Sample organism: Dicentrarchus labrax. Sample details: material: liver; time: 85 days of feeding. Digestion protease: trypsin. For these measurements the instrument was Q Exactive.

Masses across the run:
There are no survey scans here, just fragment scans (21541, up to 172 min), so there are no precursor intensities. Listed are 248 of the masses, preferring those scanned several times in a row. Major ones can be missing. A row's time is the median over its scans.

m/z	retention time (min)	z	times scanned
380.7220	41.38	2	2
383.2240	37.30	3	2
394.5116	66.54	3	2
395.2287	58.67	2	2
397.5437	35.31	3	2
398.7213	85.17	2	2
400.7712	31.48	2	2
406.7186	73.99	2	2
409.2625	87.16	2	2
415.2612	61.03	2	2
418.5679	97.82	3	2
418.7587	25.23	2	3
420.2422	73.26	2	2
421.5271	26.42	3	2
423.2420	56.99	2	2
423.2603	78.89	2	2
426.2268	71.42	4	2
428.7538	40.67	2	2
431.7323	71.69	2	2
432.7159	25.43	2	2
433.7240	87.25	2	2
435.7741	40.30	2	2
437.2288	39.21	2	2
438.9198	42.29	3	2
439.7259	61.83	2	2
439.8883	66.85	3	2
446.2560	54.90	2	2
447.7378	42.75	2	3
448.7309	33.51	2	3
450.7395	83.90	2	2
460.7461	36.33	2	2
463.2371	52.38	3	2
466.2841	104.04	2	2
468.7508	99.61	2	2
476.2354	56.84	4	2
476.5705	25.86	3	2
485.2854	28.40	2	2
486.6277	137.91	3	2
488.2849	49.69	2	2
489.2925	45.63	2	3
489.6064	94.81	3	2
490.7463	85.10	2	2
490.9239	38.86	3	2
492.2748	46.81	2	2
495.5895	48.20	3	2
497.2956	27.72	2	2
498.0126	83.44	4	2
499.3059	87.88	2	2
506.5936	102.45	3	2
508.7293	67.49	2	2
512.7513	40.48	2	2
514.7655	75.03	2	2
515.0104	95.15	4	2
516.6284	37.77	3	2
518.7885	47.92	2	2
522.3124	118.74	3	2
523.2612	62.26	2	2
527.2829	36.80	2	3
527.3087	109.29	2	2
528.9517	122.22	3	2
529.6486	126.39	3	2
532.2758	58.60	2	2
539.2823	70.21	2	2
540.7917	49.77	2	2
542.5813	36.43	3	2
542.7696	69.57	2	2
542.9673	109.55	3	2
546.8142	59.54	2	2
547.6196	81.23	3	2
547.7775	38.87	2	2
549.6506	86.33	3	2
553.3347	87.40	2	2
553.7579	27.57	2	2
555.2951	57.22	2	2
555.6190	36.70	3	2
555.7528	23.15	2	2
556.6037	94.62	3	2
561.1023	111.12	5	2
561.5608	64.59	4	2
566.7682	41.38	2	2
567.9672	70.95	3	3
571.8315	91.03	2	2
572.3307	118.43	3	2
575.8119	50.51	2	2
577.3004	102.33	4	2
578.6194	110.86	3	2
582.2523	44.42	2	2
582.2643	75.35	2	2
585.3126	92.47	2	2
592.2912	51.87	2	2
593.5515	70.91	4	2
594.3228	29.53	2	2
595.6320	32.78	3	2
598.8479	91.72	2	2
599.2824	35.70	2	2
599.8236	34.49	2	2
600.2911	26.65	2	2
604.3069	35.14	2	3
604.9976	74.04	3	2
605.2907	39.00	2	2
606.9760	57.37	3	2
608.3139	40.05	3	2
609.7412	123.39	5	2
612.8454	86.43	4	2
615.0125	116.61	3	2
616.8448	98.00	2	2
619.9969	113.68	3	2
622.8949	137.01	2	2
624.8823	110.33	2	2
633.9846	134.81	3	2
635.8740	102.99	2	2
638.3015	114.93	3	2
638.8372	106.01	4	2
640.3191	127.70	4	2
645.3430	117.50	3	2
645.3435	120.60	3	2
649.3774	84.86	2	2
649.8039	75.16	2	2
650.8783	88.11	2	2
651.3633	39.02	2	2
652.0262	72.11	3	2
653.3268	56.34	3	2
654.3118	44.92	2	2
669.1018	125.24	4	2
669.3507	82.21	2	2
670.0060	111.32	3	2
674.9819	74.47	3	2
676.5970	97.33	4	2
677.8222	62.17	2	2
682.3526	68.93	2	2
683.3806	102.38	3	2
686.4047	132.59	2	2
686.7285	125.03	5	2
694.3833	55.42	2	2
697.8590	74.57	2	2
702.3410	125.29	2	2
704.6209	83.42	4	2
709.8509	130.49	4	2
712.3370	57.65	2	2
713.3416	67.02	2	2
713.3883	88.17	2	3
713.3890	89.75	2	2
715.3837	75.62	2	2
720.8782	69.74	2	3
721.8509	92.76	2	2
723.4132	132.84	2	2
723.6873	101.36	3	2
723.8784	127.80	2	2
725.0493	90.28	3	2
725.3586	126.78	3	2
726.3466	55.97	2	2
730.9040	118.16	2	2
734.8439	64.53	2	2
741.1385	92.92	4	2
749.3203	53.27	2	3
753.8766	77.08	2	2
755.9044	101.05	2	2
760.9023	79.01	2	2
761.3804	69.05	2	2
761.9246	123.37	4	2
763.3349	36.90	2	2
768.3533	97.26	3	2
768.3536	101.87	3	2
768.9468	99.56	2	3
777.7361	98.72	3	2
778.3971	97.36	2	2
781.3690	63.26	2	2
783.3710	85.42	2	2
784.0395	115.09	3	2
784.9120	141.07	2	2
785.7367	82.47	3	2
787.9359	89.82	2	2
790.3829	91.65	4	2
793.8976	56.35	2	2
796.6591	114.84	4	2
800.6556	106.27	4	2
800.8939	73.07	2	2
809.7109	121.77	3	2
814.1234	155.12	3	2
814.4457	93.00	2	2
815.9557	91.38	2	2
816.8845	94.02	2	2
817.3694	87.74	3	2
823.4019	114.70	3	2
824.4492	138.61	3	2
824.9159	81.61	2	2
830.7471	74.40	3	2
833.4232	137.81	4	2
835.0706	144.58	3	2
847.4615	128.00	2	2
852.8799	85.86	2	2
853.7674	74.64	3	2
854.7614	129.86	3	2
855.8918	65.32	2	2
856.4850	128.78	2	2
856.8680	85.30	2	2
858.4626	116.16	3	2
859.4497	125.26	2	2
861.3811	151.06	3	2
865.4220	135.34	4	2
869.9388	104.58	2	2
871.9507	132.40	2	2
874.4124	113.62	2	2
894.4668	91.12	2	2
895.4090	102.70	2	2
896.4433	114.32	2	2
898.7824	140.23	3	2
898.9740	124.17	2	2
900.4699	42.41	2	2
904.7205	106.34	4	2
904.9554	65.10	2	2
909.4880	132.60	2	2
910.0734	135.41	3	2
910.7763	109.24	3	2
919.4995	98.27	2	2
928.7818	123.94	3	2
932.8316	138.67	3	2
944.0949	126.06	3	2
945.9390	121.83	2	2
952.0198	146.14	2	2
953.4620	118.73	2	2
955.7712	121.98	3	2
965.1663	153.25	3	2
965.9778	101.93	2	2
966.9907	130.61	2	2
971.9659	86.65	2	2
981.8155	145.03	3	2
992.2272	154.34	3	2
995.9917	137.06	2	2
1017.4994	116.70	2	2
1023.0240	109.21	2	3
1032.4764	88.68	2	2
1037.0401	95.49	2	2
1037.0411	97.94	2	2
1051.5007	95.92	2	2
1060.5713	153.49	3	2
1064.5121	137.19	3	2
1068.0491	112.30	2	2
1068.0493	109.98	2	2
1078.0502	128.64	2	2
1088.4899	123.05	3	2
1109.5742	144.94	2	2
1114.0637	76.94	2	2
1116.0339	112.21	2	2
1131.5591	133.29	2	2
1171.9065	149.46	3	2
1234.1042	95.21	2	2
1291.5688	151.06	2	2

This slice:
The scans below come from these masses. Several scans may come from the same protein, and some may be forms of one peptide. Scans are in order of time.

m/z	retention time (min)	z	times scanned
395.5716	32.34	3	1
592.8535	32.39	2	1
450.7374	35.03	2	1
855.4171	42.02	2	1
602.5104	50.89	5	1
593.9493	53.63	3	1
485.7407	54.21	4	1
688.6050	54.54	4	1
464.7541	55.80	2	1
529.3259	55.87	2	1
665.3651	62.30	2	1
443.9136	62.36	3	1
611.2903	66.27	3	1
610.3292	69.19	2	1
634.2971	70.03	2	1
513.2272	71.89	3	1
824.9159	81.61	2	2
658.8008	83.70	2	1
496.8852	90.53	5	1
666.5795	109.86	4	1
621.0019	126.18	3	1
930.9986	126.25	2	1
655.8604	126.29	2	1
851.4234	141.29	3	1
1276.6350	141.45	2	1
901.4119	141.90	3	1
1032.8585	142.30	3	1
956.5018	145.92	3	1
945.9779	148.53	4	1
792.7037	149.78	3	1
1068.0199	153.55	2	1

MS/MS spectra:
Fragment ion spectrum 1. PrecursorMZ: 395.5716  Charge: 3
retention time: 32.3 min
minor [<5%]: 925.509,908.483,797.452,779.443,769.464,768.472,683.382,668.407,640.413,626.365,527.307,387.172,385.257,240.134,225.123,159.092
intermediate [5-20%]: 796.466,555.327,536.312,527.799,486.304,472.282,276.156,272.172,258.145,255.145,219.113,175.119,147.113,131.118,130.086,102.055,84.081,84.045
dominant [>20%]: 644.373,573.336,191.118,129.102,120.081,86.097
Best hit: IQLRPTSIEK
Confidence in the match: high, 99%
Protein: mannose-1-phosphate guanylyltransferase (gmppb, A0A8C4GGE3)
Fragment ions:
| m/z | ion |
|---|---|
| 147.113 | y1 |
| 276.156 | y2 |
| 472.282 | y8²⁺ |
| 536.312 | y9²⁺ |
| 796.466 | b7 |
| 129.102 | y1-H2O |
| 130.086 | y1-NH3 |
| 258.145 | y2-H2O |
| 527.307 | y9-H2O²⁺ |
| 527.799 | y9-NH3²⁺ |
| 225.123 | b2-NH3 |
| 779.443 | b7-NH3 |
| 768.472 | a7 |
| 84.045 | imm. E-H2O |
| 84.081 | imm. K-NH3 |
| 86.097 | imm. L/I |
| 102.055 | imm. E |

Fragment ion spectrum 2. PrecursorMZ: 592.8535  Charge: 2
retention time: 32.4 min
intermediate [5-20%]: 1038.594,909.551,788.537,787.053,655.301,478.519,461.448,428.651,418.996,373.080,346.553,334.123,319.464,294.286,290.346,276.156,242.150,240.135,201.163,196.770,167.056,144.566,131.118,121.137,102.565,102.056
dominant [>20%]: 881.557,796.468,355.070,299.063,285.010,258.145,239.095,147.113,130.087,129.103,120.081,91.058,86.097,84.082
Same neutral mass as scan 1, at another charge and at about the same time. The peaks in common include that scan's b7, y1 and y2.
Best hit: IQLRPTSIEK
Confidence in the match: fairly high, 90%
Protein: mannose-1-phosphate guanylyltransferase (gmppb, A0A8C4GGE3)
Fragment ions:
| m/z | ion |
|---|---|
| 147.113 | y1 |
| 276.156 | y2 |
| 242.150 | b2 |
| 796.468 | b7 |
| 909.551 | b8 |
| 1038.594 | b9 |
| 129.103 | y1-H2O |
| 130.087 | y1-NH3 |
| 258.145 | y2-H2O |
| 881.557 | a8 |
| 84.082 | imm. K-NH3 |
| 86.097 | imm. L/I |
| 102.056 | imm. E |

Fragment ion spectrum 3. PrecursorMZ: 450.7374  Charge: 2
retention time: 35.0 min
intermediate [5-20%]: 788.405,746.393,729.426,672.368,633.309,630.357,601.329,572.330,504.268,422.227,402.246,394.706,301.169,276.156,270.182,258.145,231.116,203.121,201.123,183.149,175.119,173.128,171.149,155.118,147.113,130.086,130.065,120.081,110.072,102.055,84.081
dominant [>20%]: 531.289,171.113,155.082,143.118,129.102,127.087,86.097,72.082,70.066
Best hit: GPLEEVEK
Confidence in the match: high, 99%
Protein: Vigilin (hdlbpa, A0A8C4IMB9)
Fragment ions:
| m/z | ion |
|---|---|
| 147.113 | y1 |
| 276.156 | y2 |
| 504.268 | y4 |
| 633.309 | y5 |
| 746.393 | y6 |
| 422.227 | y7²⁺ |
| 155.082 | b2 |
| 129.102 | y1-H2O |
| 130.086 | y1-NH3 |
| 258.145 | y2-H2O |
| 127.087 | a2 |
| 70.066 | imm. P |
| 72.082 | imm. V |
| 84.081 | imm. K-NH3 |
| 86.097 | imm. L/I |
| 102.055 | imm. E |

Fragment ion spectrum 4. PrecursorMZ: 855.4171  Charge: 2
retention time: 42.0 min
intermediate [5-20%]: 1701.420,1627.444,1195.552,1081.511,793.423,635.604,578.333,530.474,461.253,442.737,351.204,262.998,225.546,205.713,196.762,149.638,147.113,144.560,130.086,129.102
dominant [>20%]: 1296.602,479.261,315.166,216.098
Best hit: SQVVTNC(cam)QNTVQGFK
Confidence in the match: high, 99%
Protein: Heat shock protein 4a (hspa4a, A0A8C4EHN0)
Fragment ions:
| m/z | ion |
|---|---|
| 147.113 | y1 |
| 351.204 | y3 |
| 479.261 | y4 |
| 578.333 | y5 |
| 793.423 | y7 |
| 1081.511 | y9 |
| 1195.552 | y10 |
| 1296.602 | y11 |
| 216.098 | b2 |
| 315.166 | b3 |
| 129.102 | y1-H2O |
| 130.086 | y1-NH3 |
| 461.253 | y4-H2O |

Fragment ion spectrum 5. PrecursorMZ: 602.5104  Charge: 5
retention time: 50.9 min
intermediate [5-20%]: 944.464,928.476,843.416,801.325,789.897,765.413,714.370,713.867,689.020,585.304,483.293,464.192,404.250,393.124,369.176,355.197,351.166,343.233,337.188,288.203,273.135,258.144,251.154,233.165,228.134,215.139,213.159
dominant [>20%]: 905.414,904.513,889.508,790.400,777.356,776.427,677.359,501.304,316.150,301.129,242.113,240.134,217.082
Best hit: EKELAVHQSGHNSGVIHSGIYYTPGSLK
Confidence in the match: low, 60%
Close rivals: other, low, 40%
Protein: L-2-hydroxyglutarate dehydrogenase, mitochondrial (l2hgdh, A0A8C4IQ18), if the peptide is right
Fragment ions:
| m/z | ion |
|---|---|
| 404.250 | y4 |
| 501.304 | y5 |
| 251.154 | y5²⁺ |
| 765.413 | y7 |
| 928.476 | y8 |
| 258.144 | b2 |
| 483.293 | y5-H2O |
| 240.134 | b2-H2O |
| 369.176 | b3-H2O |
| 242.113 | int(PGS) |
| 355.197 | int(PGSL) |

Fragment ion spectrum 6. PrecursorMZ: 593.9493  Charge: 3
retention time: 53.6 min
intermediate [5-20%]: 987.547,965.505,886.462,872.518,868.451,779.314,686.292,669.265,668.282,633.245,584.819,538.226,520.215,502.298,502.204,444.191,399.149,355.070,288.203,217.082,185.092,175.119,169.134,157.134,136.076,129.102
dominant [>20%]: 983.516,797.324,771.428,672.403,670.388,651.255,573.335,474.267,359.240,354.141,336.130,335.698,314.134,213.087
Best hit: ESHPSMQPDTPVDLRA
Confidence in the match: high, 99%
Protein: Maleylacetoacetate isomerase (gstz1, A0A8P4G375)
Fragment ions:
| m/z | ion |
|---|---|
| 359.240 | y3 |
| 474.267 | y4 |
| 573.335 | y5 |
| 670.388 | y6 |
| 335.698 | y6²⁺ |
| 771.428 | y7 |
| 886.462 | y8 |
| 983.516 | y9 |
| 217.082 | b2 |
| 354.141 | b3 |
| 538.226 | b5 |
| 669.265 | b6 |
| 797.324 | b7 |
| 868.451 | y8-H2O |
| 965.505 | y9-H2O |
| 336.130 | b3-H2O |
| 520.215 | b5-H2O |
| 651.255 | b6-H2O |
| 779.314 | b7-H2O |
| 185.092 | int(PS) |
| 213.087 | int(PD) |
| 314.134 | int(PDT) |
| 444.191 | int(PSMQ) |
Looks chimeric with: QADTVGLVVER (2+, m/z 593.82): y1 175.119, y4 502.298, y6 672.403, y8 872.518, y9 987.547

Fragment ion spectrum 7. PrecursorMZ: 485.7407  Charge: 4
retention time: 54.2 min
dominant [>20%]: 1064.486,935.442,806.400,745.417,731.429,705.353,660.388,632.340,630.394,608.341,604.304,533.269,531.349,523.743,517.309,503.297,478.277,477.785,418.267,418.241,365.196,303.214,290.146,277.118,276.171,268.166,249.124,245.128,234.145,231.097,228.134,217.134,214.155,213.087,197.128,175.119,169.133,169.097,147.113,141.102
Best hit: FKLNEPFEETTADDRK
Confidence in the match: high, 99%
Protein: Cellular retinoic acid-binding protein 1 (A0A8C4HPY6)
Fragment ions:
| m/z | ion |
|---|---|
| 147.113 | y1 |
| 303.214 | y2 |
| 418.241 | y3 |
| 533.269 | y4 |
| 604.304 | y5 |
| 705.353 | y6 |
| 806.400 | y7 |
| 935.442 | y8 |
| 1064.486 | y9 |
| 276.171 | b2 |
| 503.297 | b4 |
| 632.340 | b5 |
| 365.196 | b6²⁺ |
| 523.743 | y9-H2O²⁺ |
| 213.087 | int(ET-H2O) |
| 217.134 | int(PF-CO) |
| 228.134 | int(LN) |
| 231.097 | int(ET) |
| 245.128 | int(PF) |
| 249.124 | int(FE-CO) |
| 277.118 | int(FE) |

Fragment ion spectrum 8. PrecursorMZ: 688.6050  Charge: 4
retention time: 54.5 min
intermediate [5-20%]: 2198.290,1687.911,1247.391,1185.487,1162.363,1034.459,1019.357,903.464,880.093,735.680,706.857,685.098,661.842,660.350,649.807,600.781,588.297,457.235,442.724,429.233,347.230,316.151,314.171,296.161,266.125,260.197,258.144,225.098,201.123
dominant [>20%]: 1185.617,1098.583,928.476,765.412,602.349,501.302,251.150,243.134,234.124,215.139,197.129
Best hit: ELAVHQSGHNSGVIHSGIYYTPGSLK
Confidence in the match: fairly high, 90%
Protein: L-2-hydroxyglutarate dehydrogenase, mitochondrial (l2hgdh, A0A8C4IQ18)
Fragment ions:
| m/z | ion |
|---|---|
| 260.197 | y2 |
| 347.230 | y3 |
| 501.302 | y5 |
| 602.349 | y6 |
| 765.412 | y7 |
| 928.476 | y8 |
| 1098.583 | y10 |
| 1185.617 | y11 |
| 661.842 | y12²⁺ |
| 243.134 | b2 |
| 314.171 | b3 |
| 296.161 | b3-H2O |
| 660.350 | b6-H2O |
| 649.807 | b13-H2O²⁺ |
| 706.857 | b14-NH3²⁺ |
| 903.464 | b18-H2O²⁺ |
| 215.139 | a2 |
| 201.123 | int(SL) |
| 225.098 | int(HS) |
| 251.150 | int(IH) |
| 258.144 | int(SGI) |
| 266.125 | int(HQ) |

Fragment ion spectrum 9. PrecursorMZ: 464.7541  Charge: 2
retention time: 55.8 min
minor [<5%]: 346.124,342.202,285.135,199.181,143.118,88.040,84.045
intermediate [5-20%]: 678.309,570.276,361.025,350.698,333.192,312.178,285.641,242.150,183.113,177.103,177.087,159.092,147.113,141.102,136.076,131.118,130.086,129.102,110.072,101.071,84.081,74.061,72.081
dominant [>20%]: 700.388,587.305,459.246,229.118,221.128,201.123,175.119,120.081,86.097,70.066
Best hit: DLLQFHR
Confidence in the match: high, 99%
Protein: mannose-1-phosphate guanylyltransferase (gmppb, A0A8C4GGE3)
Fragment ions:
| m/z | ion |
|---|---|
| 175.119 | y1 |
| 312.178 | y2 |
| 459.246 | y3 |
| 587.305 | y4 |
| 700.388 | y5 |
| 350.698 | y5²⁺ |
| 229.118 | b2 |
| 342.202 | b3 |
| 570.276 | y4-NH3 |
| 285.641 | y4-NH3²⁺ |
| 88.040 | a1 |
| 201.123 | a2 |
| 242.150 | int(LQ) |
| 285.135 | int(FH) |
| 84.045 | imm. Q-NH3 |
| 86.097 | imm. L/I |
| 101.071 | imm. Q |
| 110.072 | imm. H |
| 120.081 | imm. F |

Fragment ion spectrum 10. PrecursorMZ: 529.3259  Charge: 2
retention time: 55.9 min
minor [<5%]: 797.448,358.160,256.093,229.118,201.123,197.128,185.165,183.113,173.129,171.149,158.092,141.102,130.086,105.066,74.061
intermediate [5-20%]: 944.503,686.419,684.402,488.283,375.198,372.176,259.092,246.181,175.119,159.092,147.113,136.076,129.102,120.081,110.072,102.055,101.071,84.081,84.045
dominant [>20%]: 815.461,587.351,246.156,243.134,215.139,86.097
Best hit: unidentified
Several fragments fit a peptide of similar m/z: IEEVVLEAR (2+, m/z 529.30): y1 175.119, b2 243.134, y2 246.156, b3 372.176, y3 375.198, y4 488.283, y5 587.351, y6 686.419, y7 815.461, y8 944.503

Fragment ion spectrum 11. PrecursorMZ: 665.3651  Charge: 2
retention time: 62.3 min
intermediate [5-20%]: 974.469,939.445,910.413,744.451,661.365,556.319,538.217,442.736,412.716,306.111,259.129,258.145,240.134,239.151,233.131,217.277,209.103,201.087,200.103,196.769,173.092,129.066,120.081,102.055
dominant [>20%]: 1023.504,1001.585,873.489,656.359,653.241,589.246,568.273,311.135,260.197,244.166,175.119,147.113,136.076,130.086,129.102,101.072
Best hit: EAQKELEELIK
Confidence in the match: high, 99%
Protein: Vigilin (hdlbpa, A0A8C4IMB9)
Fragment ions:
| m/z | ion |
|---|---|
| 147.113 | y1 |
| 260.197 | y2 |
| 744.451 | y6 |
| 873.489 | y7 |
| 1001.585 | y8 |
| 201.087 | b2 |
| 129.102 | y1-H2O |
| 130.086 | y1-NH3 |
| 556.319 | y9-H2O²⁺ |
| 311.135 | b3-H2O |
| 568.273 | b5-H2O |
| 939.445 | b8-H2O |
| 102.055 | a1 |
| 173.092 | a2 |
| 656.359 | precursor-H2O²⁺ |
| 200.103 | int(AQ) |
| 240.134 | int(KE-H2O) |
| 258.145 | int(KE) |
| 101.072 | imm. Q |

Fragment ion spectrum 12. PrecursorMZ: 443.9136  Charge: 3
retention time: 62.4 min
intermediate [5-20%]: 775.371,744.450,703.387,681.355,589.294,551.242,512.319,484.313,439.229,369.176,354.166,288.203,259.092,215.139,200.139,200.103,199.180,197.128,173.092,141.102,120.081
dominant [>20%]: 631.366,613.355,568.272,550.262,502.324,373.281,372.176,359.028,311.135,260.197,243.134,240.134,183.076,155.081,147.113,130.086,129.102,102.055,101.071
The same neutral mass as scan 11, in a different charge state and at about the same time. Recurring here: that scan's y1, y2 and y6.
Best hit: EAQKELEELIK
Confidence in the match: high, 99%
Protein: Vigilin (hdlbpa, A0A8C4IMB9)
Fragment ions:
| m/z | ion |
|---|---|
| 147.113 | y1 |
| 260.197 | y2 |
| 373.281 | y3 |
| 502.324 | y4 |
| 631.366 | y5 |
| 744.450 | y6 |
| 129.102 | y1-H2O |
| 130.086 | y1-NH3 |
| 484.313 | y4-H2O |
| 613.355 | y5-H2O |
| 183.076 | b2-H2O |
| 311.135 | b3-H2O |
| 439.229 | b4-H2O |
| 568.272 | b5-H2O |
| 681.355 | b6-H2O |
| 102.055 | a1 |
| 173.092 | a2 |
| 200.103 | int(AQ) |
| 215.139 | int(EL-CO) |
| 243.134 | int(EL) |
| 259.092 | int(EE) |
| 354.166 | int(ELE-H2O) |
| 372.176 | int(ELE) |
| 101.071 | imm. Q |

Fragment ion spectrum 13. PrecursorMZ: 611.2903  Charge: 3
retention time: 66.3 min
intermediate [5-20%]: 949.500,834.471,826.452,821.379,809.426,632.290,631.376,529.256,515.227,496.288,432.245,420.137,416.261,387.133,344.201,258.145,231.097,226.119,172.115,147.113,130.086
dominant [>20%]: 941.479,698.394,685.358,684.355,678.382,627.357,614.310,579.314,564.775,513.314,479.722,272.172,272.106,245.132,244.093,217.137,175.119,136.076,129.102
Best hit: MLVQC(cam)MQDQANPQIR
Confidence in the match: high, 99%
Protein: Importin-5 (kpnb3, A0A8C4IUE8)
Fragment ions:
| m/z | ion |
|---|---|
| 175.119 | y1 |
| 416.261 | y3 |
| 513.314 | y4 |
| 627.357 | y5 |
| 698.394 | y6 |
| 826.452 | y7 |
| 941.479 | y8 |
| 245.132 | b2 |
| 344.201 | b3 |
| 632.290 | b5 |
| 496.288 | y4-NH3 |
| 809.426 | y7-NH3 |
| 217.137 | a2 |
| 226.119 | int(PQ) |
| 244.093 | int(QD) |
| 420.137 | int(QC(cam)M) |

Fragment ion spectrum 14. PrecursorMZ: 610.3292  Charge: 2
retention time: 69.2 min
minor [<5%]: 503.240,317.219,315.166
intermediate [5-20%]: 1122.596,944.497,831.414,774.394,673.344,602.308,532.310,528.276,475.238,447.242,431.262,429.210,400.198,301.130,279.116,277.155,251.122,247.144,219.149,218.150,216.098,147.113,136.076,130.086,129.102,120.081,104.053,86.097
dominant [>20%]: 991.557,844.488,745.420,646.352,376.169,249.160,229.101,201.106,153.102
Best hit: PMFVVNTNVAK
Confidence in the match: high, 99%
Protein: Macrophage migration inhibitory factor (mif, E1UJ68)
Fragment ions:
| m/z | ion |
|---|---|
| 147.113 | y1 |
| 218.150 | y2 |
| 317.219 | y3 |
| 431.262 | y4 |
| 532.310 | y5 |
| 646.352 | y6 |
| 745.420 | y7 |
| 844.488 | y8 |
| 991.557 | y9 |
| 1122.596 | y10 |
| 229.101 | b2 |
| 376.169 | b3 |
| 475.238 | b4 |
| 129.102 | y1-H2O |
| 130.086 | y1-NH3 |
| 315.166 | y6-NH3²⁺ |
| 201.106 | a2 |
| 447.242 | a4 |
| 216.098 | int(NT) |
| 219.149 | int(FV-CO) |
| 247.144 | int(FV) |
| 251.122 | int(MF-CO) |
| 279.116 | int(MF) |
| 429.210 | int(VNTN) |
| 104.053 | imm. M |
| 120.081 | imm. F |

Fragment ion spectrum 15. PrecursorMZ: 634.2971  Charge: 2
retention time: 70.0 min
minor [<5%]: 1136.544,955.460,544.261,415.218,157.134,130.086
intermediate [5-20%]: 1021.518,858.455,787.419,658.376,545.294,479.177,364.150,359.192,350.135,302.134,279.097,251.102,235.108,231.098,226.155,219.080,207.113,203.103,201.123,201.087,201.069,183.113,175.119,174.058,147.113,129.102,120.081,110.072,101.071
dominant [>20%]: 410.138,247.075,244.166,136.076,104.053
Best hit: MDYAEISVDPK
Confidence in the match: high, 99%
Protein: Vigilin (hdlbpa, A0A8C4IMB9)
Fragment ions:
| m/z | ion |
|---|---|
| 147.113 | y1 |
| 244.166 | y2 |
| 359.192 | y3 |
| 545.294 | y5 |
| 658.376 | y6 |
| 787.419 | y7 |
| 858.455 | y8 |
| 1021.518 | y9 |
| 1136.544 | y10 |
| 247.075 | b2 |
| 410.138 | b3 |
| 129.102 | y1-H2O |
| 130.086 | y1-NH3 |
| 226.155 | y2-H2O |
| 219.080 | a2 |
| 183.113 | int(IS-H2O) |
| 201.087 | int(AE) |
| 201.123 | int(IS) |
| 207.113 | int(YA-CO) |
| 235.108 | int(YA) |
| 251.102 | int(DY-CO) |
| 279.097 | int(DY) |
| 302.134 | int(SVD) |
| 350.135 | int(DYA) |
| 364.150 | int(YAE) |
| 415.218 | int(ISVD) |
| 479.177 | int(DYAE) |
| 104.053 | imm. M |
| 136.076 | imm. Y |

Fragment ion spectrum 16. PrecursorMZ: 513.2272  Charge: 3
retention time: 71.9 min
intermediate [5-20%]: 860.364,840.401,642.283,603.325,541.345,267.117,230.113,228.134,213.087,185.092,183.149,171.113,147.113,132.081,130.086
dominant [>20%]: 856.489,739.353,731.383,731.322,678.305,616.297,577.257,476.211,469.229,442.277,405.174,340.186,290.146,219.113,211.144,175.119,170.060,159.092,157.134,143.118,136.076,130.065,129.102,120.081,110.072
Best hit: LN(deam)EPFEETTADDR
Confidence in the match: fairly high, 90%
Protein: Cellular retinoic acid-binding protein 1 (A0A8C4HPY6)
Fragment ions:
| m/z | ion |
|---|---|
| 175.119 | y1 |
| 290.146 | y2 |
| 405.174 | y3 |
| 476.211 | y4 |
| 577.257 | y5 |
| 678.305 | y6 |
| 731.322 | b6 |
| 860.364 | b7 |
| 120.081 | imm. F |

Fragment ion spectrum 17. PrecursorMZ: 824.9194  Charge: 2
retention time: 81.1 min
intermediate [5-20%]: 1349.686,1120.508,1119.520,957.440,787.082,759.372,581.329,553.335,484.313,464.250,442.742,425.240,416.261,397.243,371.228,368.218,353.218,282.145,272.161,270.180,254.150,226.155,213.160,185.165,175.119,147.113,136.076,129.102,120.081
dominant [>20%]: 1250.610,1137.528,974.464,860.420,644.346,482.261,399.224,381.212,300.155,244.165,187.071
Best hit: EGLVLYNTDNNAGLR
Confidence in the match: high, 99%
Protein: Tetraspanin (A0A8C4I6F5)
Fragment ions:
| m/z | ion |
|---|---|
| 175.119 | y1 |
| 416.261 | y4 |
| 644.346 | y6 |
| 759.372 | y7 |
| 860.420 | y8 |
| 974.464 | y9 |
| 1137.528 | y10 |
| 1250.610 | y11 |
| 1349.686 | y12 |
| 187.071 | b2 |
| 300.155 | b3 |
| 399.224 | b4 |
| 1119.520 | b10 |
| 957.440 | y9-NH3 |
| 1120.508 | y10-NH3 |
| 282.145 | b3-H2O |
| 381.212 | b4-H2O |
| 272.161 | a3 |
| 371.228 | a4 |
| 185.165 | int(LV-CO) |
| 213.160 | int(LV) |
| 270.180 | int(GLV) |
| 136.076 | imm. Y |

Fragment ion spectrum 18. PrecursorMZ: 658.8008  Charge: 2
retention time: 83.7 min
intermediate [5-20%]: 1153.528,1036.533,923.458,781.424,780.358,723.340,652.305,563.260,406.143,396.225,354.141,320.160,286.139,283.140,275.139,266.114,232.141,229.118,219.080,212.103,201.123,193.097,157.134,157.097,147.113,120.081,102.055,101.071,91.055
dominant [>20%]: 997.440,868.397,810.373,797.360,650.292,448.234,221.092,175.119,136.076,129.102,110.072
Best hit: YGVEAFSDC(cam)LR
Confidence in the match: high, 99%
Protein: 'D-beta-hydroxybutyrate dehydrogenase, mitochondrial ' (BDH1, E6ZIX0)
Fragment ions:
| m/z | ion |
|---|---|
| 175.119 | y1 |
| 448.234 | y3 |
| 563.260 | y4 |
| 650.292 | y5 |
| 797.360 | y6 |
| 868.397 | y7 |
| 997.440 | y8 |
| 1153.528 | y10 |
| 221.092 | b2 |
| 320.160 | b3 |
| 193.097 | a2 |
| 129.102 | int(GV-CO) |
| 157.097 | int(GV) |
| 201.123 | int(VE-CO) |
| 229.118 | int(VE) |
| 286.139 | int(GVE) |
| 102.055 | imm. E |
| 120.081 | imm. F |
| 136.076 | imm. Y |

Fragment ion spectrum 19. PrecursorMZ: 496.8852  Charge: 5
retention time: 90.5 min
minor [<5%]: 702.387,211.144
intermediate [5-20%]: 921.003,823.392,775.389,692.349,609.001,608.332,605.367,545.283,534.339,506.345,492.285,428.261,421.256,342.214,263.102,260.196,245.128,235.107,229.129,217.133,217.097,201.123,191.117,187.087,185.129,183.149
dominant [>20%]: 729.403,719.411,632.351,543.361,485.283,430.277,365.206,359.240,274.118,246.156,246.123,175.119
Best hit: LGIHISLSHEKEPLGTAGPLALAR
Confidence in the match: fairly high, 90%
Protein: mannose-1-phosphate guanylyltransferase (gmppb, A0A8C4GGE3)
Fragment ions:
| m/z | ion |
|---|---|
| 175.119 | y1 |
| 246.156 | y2 |
| 359.240 | y3 |
| 430.277 | y4 |
| 543.361 | y5 |
| 421.256 | b4 |
| 534.339 | b5 |
| 921.003 | b18²⁺ |
| 229.129 | y2-NH3 |
| 342.214 | y3-NH3 |
| 506.345 | a5 |
| 183.149 | int(PL-CO) |
| 185.129 | int(LA) |
| 201.123 | int(IS) |
| 211.144 | int(PL) |

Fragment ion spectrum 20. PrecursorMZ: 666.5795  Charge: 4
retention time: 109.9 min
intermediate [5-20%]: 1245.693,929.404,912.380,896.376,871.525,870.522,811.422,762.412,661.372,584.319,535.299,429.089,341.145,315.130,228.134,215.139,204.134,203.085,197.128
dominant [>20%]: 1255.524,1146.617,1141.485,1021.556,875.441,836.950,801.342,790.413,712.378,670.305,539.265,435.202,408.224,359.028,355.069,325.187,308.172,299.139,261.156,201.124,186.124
Best hit: AMGKPVQYIAVHINPDQMMMFGGK
Confidence in the match: high, 99%
Protein: Macrophage migration inhibitory factor (mif, E1UJ68)
Fragment ions:
| m/z | ion |
|---|---|
| 204.134 | y2 |
| 261.156 | y3 |
| 408.224 | y4 |
| 539.265 | y5 |
| 670.305 | y6 |
| 801.342 | y7 |
| 929.404 | y8 |
| 1141.485 | y10 |
| 1255.524 | y11 |
| 203.085 | b2 |
| 584.319 | b6 |
| 712.378 | b7 |
| 875.441 | b8 |
| 186.124 | y2-H2O |
| 912.380 | y8-NH3 |
| 308.172 | int(AVH) |
| 325.187 | int(PVQ) |
| 341.145 | int(PDQ) |

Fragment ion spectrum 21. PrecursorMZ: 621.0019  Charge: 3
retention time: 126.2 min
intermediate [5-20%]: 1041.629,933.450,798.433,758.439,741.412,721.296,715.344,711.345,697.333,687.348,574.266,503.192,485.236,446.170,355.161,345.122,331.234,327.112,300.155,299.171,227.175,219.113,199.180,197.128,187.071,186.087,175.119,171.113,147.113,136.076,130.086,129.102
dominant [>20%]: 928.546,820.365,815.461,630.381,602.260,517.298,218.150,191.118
Best hit: FAPSC(cam)TGVLLGQLGEIAK
Confidence in the match: high, 99%
Protein: Guanine deaminase (gda, A0A8P4KJT6)
Fragment ions:
| m/z | ion |
|---|---|
| 147.113 | y1 |
| 218.150 | y2 |
| 331.234 | y3 |
| 517.298 | y5 |
| 630.381 | y6 |
| 758.439 | y7 |
| 815.461 | y8 |
| 928.546 | y9 |
| 1041.629 | y10 |
| 219.113 | b2 |
| 721.296 | b7 |
| 820.365 | b8 |
| 933.450 | b9 |
| 129.102 | y1-H2O |
| 130.086 | y1-NH3 |
| 741.412 | y7-NH3 |
| 798.433 | y8-NH3 |
| 191.118 | a2 |
| 171.113 | int(LG) |
| 186.087 | int(GQ) |
| 187.071 | int(GE) |
| 199.180 | int(LL-CO) |
| 227.175 | int(LL) |
| 299.171 | int(LGQ) |
| 300.155 | int(LGE) |
| 327.112 | int(PSC(cam)-H2O) |
| 345.122 | int(PSC(cam)) |
| 446.170 | int(PSC(cam)T) |
| 503.192 | int(PSC(cam)TG) |
| 602.260 | int(PSC(cam)TGV) |

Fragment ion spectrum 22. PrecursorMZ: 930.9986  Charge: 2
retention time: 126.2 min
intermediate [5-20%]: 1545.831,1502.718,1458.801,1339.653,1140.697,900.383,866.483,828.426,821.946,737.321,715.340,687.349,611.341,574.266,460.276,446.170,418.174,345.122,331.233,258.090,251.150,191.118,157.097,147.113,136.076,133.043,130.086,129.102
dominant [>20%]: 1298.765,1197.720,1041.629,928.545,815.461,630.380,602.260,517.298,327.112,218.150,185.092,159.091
The same neutral mass as scan 21, in a different charge state and at about the same time. Shared peaks include scan 21's y1, y2, y3, y5, y6, y8, y9 and y10.
Best hit: FAPSC(cam)TGVLLGQLGEIAK
Confidence in the match: high, 99%
Protein: Guanine deaminase (gda, A0A8P4KJT6)
Fragment ions:
| m/z | ion |
|---|---|
| 147.113 | y1 |
| 218.150 | y2 |
| 331.233 | y3 |
| 460.276 | y4 |
| 517.298 | y5 |
| 630.380 | y6 |
| 815.461 | y8 |
| 928.545 | y9 |
| 1041.629 | y10 |
| 1140.697 | y11 |
| 1197.720 | y12 |
| 1298.765 | y13 |
| 1458.801 | y14 |
| 1545.831 | y15 |
| 821.946 | y16²⁺ |
| 129.102 | y1-H2O |
| 130.086 | y1-NH3 |
| 191.118 | a2 |
| 157.097 | int(GV) |
| 185.092 | int(PS) |
| 327.112 | int(PSC(cam)-H2O) |
| 345.122 | int(PSC(cam)) |
| 418.174 | int(C(cam)TGV) |
| 446.170 | int(PSC(cam)T) |
| 602.260 | int(PSC(cam)TGV) |
| 133.043 | imm. C(cam) |

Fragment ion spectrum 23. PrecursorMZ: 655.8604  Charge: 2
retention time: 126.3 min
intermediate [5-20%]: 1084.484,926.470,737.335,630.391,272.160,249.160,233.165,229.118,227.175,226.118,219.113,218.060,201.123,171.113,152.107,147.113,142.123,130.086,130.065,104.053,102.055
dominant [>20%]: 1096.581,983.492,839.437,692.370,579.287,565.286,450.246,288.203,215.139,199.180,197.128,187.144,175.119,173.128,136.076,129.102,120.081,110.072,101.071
Best hit: LTIGSFLEFQR
Confidence in the match: high, 99%
Protein: Calcium uptake protein 1, mitochondrial (A0A8P4GL04)
Fragment ions:
| m/z | ion |
|---|---|
| 175.119 | y1 |
| 450.246 | y3 |
| 579.287 | y4 |
| 692.370 | y5 |
| 839.437 | y6 |
| 926.470 | y7 |
| 983.492 | y8 |
| 1096.581 | y9 |
| 215.139 | b2 |
| 197.128 | b2-H2O |
| 187.144 | a2 |
| 171.113 | int(IG) |
| 272.160 | int(TIG) |
| 101.071 | imm. Q |
| 102.055 | imm. E |
| 120.081 | imm. F |

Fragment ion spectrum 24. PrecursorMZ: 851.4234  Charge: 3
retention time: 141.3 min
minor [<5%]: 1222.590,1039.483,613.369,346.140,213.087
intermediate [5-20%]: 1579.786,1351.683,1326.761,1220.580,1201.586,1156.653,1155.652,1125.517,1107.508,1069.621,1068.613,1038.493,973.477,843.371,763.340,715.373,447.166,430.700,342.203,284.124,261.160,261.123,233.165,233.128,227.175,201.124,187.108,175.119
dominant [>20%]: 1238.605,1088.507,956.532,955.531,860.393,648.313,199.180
Best hit: SVSVDLNHDASLLIDIPDALC(cam)ER
Confidence in the match: high, 99%
Protein: Sorting nexin 5 (A0A8C4DFI5)
Fragment ions:
| m/z | ion |
|---|---|
| 175.119 | y1 |
| 648.313 | y5 |
| 763.340 | y6 |
| 860.393 | y7 |
| 430.700 | y7²⁺ |
| 973.477 | y8 |
| 1088.507 | y9 |
| 1201.586 | y10 |
| 187.108 | b2 |
| 1038.493 | b10 |
| 1125.517 | b11 |
| 1238.605 | b12 |
| 1351.683 | b13 |
| 1579.786 | b15 |
| 447.166 | y3-NH3 |
| 843.371 | y7-NH3 |
| 1107.508 | b11-H2O |
| 1220.580 | b12-H2O |
| 199.180 | int(LL-CO) |
| 201.124 | int(SL) |
| 213.087 | int(PD) |
| 227.175 | int(LL) |
| 284.124 | int(PDA) |
| 342.203 | int(LID) |

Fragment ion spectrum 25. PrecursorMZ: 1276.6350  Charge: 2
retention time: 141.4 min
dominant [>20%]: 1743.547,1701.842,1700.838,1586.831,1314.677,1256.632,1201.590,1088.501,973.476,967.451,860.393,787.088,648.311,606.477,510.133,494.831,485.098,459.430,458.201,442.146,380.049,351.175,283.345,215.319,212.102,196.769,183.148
Same neutral mass as scan 24, in a different charge state and at about the same time. Recurring here: scan 24's y5, y7, y8, y9 and y10.
Best hit: SVSVDLNHDASLLIDIPDALC(cam)ER
Confidence in the match: fairly high, 90%
Protein: Sorting nexin 5 (A0A8C4DFI5)
Fragment ions:
| m/z | ion |
|---|---|
| 648.311 | y5 |
| 860.393 | y7 |
| 973.476 | y8 |
| 1088.501 | y9 |
| 1201.590 | y10 |
| 1314.677 | y11 |
| 1700.838 | y15 |
| 967.451 | b9 |
| 1701.842 | y15+i |

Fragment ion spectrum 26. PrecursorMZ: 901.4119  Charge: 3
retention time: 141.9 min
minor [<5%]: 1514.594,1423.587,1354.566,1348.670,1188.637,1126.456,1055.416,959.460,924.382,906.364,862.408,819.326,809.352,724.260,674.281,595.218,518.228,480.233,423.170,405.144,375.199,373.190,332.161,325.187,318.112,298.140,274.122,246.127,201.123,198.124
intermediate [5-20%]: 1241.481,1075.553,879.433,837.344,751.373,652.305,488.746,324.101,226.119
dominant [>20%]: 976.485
Best hit: YC(cam)VGDEISMADIC(cam)LVPQVYNAER
Confidence in the match: high, 99%
Protein: Maleylacetoacetate isomerase (gstz1, A0A8P4G375)
Fragment ions:
| m/z | ion |
|---|---|
| 375.199 | y3 |
| 652.305 | y5 |
| 751.373 | y6 |
| 879.433 | y7 |
| 976.485 | y8 |
| 488.746 | y8²⁺ |
| 1075.553 | y9 |
| 1188.637 | y10 |
| 1348.670 | y11 |
| 324.101 | b2 |
| 423.170 | b3 |
| 595.218 | b5 |
| 724.260 | b6 |
| 837.344 | b7 |
| 924.382 | b8 |
| 1055.416 | b9 |
| 1126.456 | b10 |
| 1241.481 | b11 |
| 1354.566 | b12 |
| 1514.594 | b13 |
| 862.408 | y7-NH3 |
| 959.460 | y8-NH3 |
| 480.233 | y8-NH3²⁺ |
| 819.326 | b7-H2O |
| 906.364 | b8-H2O |
| 809.352 | a7 |
| 198.124 | int(PQ-CO) |
| 201.123 | int(IS) |
| 226.119 | int(PQ) |
| 246.127 | int(IC(cam)-CO) |
| 274.122 | int(IC(cam)) |
| 318.112 | int(MAD) |
| 325.187 | int(VPQ) |
| 373.190 | int(C(cam)LV) |
| 405.144 | int(SMAD) |

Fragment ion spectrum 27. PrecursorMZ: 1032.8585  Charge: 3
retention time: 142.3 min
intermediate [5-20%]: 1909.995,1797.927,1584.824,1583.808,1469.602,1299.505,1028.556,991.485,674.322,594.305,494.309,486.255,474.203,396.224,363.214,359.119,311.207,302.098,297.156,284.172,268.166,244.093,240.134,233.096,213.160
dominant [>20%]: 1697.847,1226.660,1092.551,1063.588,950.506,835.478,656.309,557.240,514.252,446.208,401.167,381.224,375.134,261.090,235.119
Best hit: MENVTVLGEDVIVNDELYLN(deam)GANVLPHK
Confidence in the match: high, 98%
Protein: mannose-1-phosphate guanylyltransferase (gmppb, A0A8C4GGE3)
Fragment ions:
| m/z | ion |
|---|---|
| 284.172 | y2 |
| 381.224 | y3 |
| 494.309 | y4 |
| 835.478 | y8 |
| 950.506 | y9 |
| 1063.588 | y10 |
| 1226.660 | y11 |
| 1583.808 | y14 |
| 1697.847 | y15 |
| 1909.995 | y17 |
| 261.090 | b2 |
| 375.134 | b3 |
| 474.203 | b4 |
| 674.322 | b6 |
| 363.214 | y3-H2O |
| 557.240 | b5-H2O |
| 656.309 | b6-H2O |
| 233.096 | a2 |
| 446.208 | a4 |
| 213.160 | int(VL) |
| 235.119 | int(PH) |
| 244.093 | int(EN) |
| 302.098 | int(GED) |
| 359.119 | int(NDE) |
| 401.167 | int(GEDV) |
| 1584.824 | y14+i |

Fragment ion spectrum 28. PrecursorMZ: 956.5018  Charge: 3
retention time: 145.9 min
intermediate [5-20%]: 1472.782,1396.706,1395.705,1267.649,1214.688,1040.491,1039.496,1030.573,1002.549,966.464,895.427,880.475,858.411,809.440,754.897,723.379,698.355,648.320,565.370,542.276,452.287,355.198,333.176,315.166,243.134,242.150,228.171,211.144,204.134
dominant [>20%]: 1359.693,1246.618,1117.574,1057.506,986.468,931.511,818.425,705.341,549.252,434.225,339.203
Best hit: GTFVHSTQQAPLQILEDALLGVDTEGK
Confidence in the match: high, 99%
Protein: Guanine deaminase (gda, A0A8P4KJT6)
Fragment ions:
| m/z | ion |
|---|---|
| 204.134 | y2 |
| 333.176 | y3 |
| 434.225 | y4 |
| 549.252 | y5 |
| 648.320 | y6 |
| 705.341 | y7 |
| 818.425 | y8 |
| 931.511 | y9 |
| 1002.549 | y10 |
| 1117.574 | y11 |
| 1246.618 | y12 |
| 1359.693 | y13 |
| 1472.782 | y14 |
| 542.276 | b5 |
| 858.411 | b8 |
| 986.468 | b9 |
| 1057.506 | b10 |
| 1267.649 | b12 |
| 1395.705 | b13 |
| 698.355 | b13²⁺ |
| 754.897 | b14²⁺ |
| 315.166 | y3-H2O |
| 1039.496 | b10-H2O |
| 211.144 | int(PL) |
| 242.150 | int(LQ) |
| 243.134 | int(LE) |
| 339.203 | int(PLQ) |
| 452.287 | int(PLQI) |
| 565.370 | int(PLQIL) |
| 1040.491 | b10-H2O+i |
| 1396.706 | b13+i |

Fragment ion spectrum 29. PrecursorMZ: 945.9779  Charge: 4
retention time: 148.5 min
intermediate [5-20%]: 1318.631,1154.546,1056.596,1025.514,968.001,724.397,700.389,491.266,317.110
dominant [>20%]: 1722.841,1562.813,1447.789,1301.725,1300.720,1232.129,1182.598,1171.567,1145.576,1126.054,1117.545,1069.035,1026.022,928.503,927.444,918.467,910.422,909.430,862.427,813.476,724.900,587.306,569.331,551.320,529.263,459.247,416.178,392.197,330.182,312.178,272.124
Compared with scan 9, the neutral mass is about 2852.39 Da heavier. Shared peaks include scan 9's y2, y3, y4 and y5.
Best hit: ELLNVDNEPFFVLNSDVIC(cam)DFPFKDLLQFHR
Confidence in the match: high, 99%
Protein: mannose-1-phosphate guanylyltransferase (gmppb, A0A8C4GGE3)
Fragment ions:
| m/z | ion |
|---|---|
| 312.178 | y2 |
| 459.247 | y3 |
| 587.306 | y4 |
| 700.389 | y5 |
| 813.476 | y6 |
| 928.503 | y7 |
| 1056.596 | y8 |
| 1300.720 | y10 |
| 1447.789 | y11 |
| 724.397 | y11²⁺ |
| 1562.813 | y12 |
| 1722.841 | y13 |
| 918.467 | y14²⁺ |
| 968.001 | y15²⁺ |
| 1025.514 | y16²⁺ |
| 1069.035 | y17²⁺ |
| 1126.054 | y18²⁺ |
| 1182.598 | y19²⁺ |
| 1232.129 | y20²⁺ |
| 569.331 | b5 |
| 927.444 | b8 |
| 1171.567 | b10 |
| 1318.631 | b11 |
| 1117.545 | y18-NH3²⁺ |
| 551.320 | b5-H2O |
| 909.430 | b8-H2O |
| 910.422 | b8-NH3 |
| 1154.546 | b10-NH3 |
| 317.110 | int(NSD) |
| 392.197 | int(PFF) |
| 416.178 | int(NSDV) |
| 491.266 | int(PFFV) |
| 724.900 | y11²⁺+i |
| 1026.022 | y16²⁺+i |
| 1301.725 | y10+i |

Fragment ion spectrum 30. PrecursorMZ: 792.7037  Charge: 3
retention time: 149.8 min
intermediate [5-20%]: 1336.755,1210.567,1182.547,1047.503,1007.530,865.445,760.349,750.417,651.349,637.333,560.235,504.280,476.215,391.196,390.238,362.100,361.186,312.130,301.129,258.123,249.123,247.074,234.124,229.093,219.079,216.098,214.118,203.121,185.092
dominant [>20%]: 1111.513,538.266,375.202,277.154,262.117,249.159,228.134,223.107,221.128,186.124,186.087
Best hit: IYINFVDMDAANVAWNNTTFG
Confidence in the match: fairly high, 90%
Protein: Macrophage migration inhibitory factor (mif, E1UJ68)
Fragment ions:
| m/z | ion |
|---|---|
| 223.107 | y2 |
| 277.154 | b2 |
| 390.238 | b3 |
| 504.280 | b4 |
| 651.349 | b5 |
| 750.417 | b6 |
| 865.445 | b7 |
| 1111.513 | b9 |
| 1182.547 | b10 |
| 249.159 | a2 |
| 186.087 | int(AN) |
| 186.124 | int(NV-CO) |
| 214.118 | int(NV) |
| 216.098 | int(NT) |
| 219.079 | int(DM-CO) |
| 221.128 | int(TF-CO) |
| 228.134 | int(IN) |
| 229.093 | int(NN) |
| 234.124 | int(NF-CO) |
| 247.074 | int(DM) |
| 249.123 | int(TF) |
| 258.123 | int(AW) |
| 262.117 | int(NF) |
| 301.129 | int(WN) |
| 361.186 | int(NFV) |
| 362.100 | int(DMD) |
| 375.202 | int(INF) |
| 391.196 | int(YIN) |
| 476.215 | int(NFVD) |
| 538.266 | int(YINF) |

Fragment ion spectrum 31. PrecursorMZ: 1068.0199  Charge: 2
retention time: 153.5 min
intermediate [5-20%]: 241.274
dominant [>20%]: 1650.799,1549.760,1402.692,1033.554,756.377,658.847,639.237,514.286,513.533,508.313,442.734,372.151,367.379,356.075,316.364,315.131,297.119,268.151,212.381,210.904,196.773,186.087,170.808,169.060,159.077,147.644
Best hit: DAQGITFEEVENFFTFLK
Confidence in the match: fairly high, 90%
Protein: Calcium uptake protein 1, mitochondrial (A0A8P4GL04)
Fragment ions:
| m/z | ion |
|---|---|
| 508.313 | y4 |
| 1402.692 | y11 |
| 1549.760 | y12 |
| 1650.799 | y13 |
| 315.131 | b3 |
| 372.151 | b4 |
| 169.060 | b2-H2O |
| 297.119 | b3-H2O |
| 159.077 | a2 |
| 186.087 | int(QG) |

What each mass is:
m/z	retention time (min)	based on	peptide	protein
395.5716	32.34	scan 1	IQLRPTSIEK	gmppb
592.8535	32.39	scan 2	IQLRPTSIEK	gmppb
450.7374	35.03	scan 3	GPLEEVEK	hdlbpa
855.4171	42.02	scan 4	SQVVTNC(cam)QNTVQGFK	hspa4a
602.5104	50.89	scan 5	EKELAVHQSGHNSGVIHSGIYYTPGSLK (uncertain)	l2hgdh, if the peptide is right
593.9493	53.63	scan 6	ESHPSMQPDTPVDLRA	gstz1
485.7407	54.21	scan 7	FKLNEPFEETTADDRK	Cellular retinoic acid-binding protein 1 (A0A8C4HPY6)
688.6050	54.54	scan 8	ELAVHQSGHNSGVIHSGIYYTPGSLK	l2hgdh
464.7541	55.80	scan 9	DLLQFHR	gmppb
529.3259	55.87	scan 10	unknown	-
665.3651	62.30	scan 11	EAQKELEELIK	hdlbpa
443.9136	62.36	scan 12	EAQKELEELIK	hdlbpa
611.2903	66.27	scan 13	MLVQC(cam)MQDQANPQIR	kpnb3
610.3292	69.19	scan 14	PMFVVNTNVAK	mif
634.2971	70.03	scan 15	MDYAEISVDPK	hdlbpa
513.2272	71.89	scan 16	LN(deam)EPFEETTADDR	Cellular retinoic acid-binding protein 1 (A0A8C4HPY6)
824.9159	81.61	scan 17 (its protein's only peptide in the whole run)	EGLVLYNTDNNAGLR	Tetraspanin (A0A8C4I6F5) (rests on one peptide)
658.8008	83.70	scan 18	YGVEAFSDC(cam)LR	BDH1
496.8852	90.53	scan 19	LGIHISLSHEKEPLGTAGPLALAR	gmppb
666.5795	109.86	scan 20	AMGKPVQYIAVHINPDQMMMFGGK	mif
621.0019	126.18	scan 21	FAPSC(cam)TGVLLGQLGEIAK	gda
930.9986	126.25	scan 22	FAPSC(cam)TGVLLGQLGEIAK	gda
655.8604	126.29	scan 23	LTIGSFLEFQR	Calcium uptake protein 1, mitochondrial (A0A8P4GL04)
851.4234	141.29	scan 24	SVSVDLNHDASLLIDIPDALC(cam)ER	Sorting nexin 5 (A0A8C4DFI5)
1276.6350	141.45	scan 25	SVSVDLNHDASLLIDIPDALC(cam)ER	Sorting nexin 5 (A0A8C4DFI5)
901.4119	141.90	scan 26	YC(cam)VGDEISMADIC(cam)LVPQVYNAER	gstz1
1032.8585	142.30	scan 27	MENVTVLGEDVIVNDELYLN(deam)GANVLPHK	gmppb
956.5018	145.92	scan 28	GTFVHSTQQAPLQILEDALLGVDTEGK	gda
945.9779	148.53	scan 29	ELLNVDNEPFFVLNSDVIC(cam)DFPFKDLLQFHR	gmppb
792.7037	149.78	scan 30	IYINFVDMDAANVAWNNTTFG	mif
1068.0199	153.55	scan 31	DAQGITFEEVENFFTFLK	Calcium uptake protein 1, mitochondrial (A0A8P4GL04)

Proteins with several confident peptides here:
- Scans 1, 2, 9, 19, 27 and 29: 5 peptides of mannose-1-phosphate guanylyltransferase (gmppb, A0A8C4GGE3). These scans cover residues 73-127, 188-197 and 322-349 of its 362 residues.
- Scans 3, 11, 12 and 15: 3 peptides of Vigilin (hdlbpa, A0A8C4IMB9). These scans cover residues 433-443, 702-709 and 783-793 of its 1280 residues.
- Scans 6 and 26: 2 peptides of Maleylacetoacetate isomerase (gstz1, A0A8P4G375). These scans cover residues 153-175 and 201-216 of its 216 residues.
- Scans 7 and 16: 2 peptides of Cellular retinoic acid-binding protein 1 (A0A8C4HPY6). These scans cover residues 140-155 of its 208 residues.
- Scans 14, 20 and 30: 3 peptides of Macrophage migration inhibitory factor (mif, E1UJ68). These scans cover residues 2-12, 30-53 and 95-115 of its 115 residues.
- Scans 21, 22 and 28: 2 peptides of Guanine deaminase (gda, A0A8P4KJT6). These scans cover residues 17-43 and 216-233 of its 461 residues.
- Scans 23 and 31: 2 peptides of Calcium uptake protein 1, mitochondrial (A0A8P4GL04). These scans cover residues 335-345 and 399-416 of its 520 residues.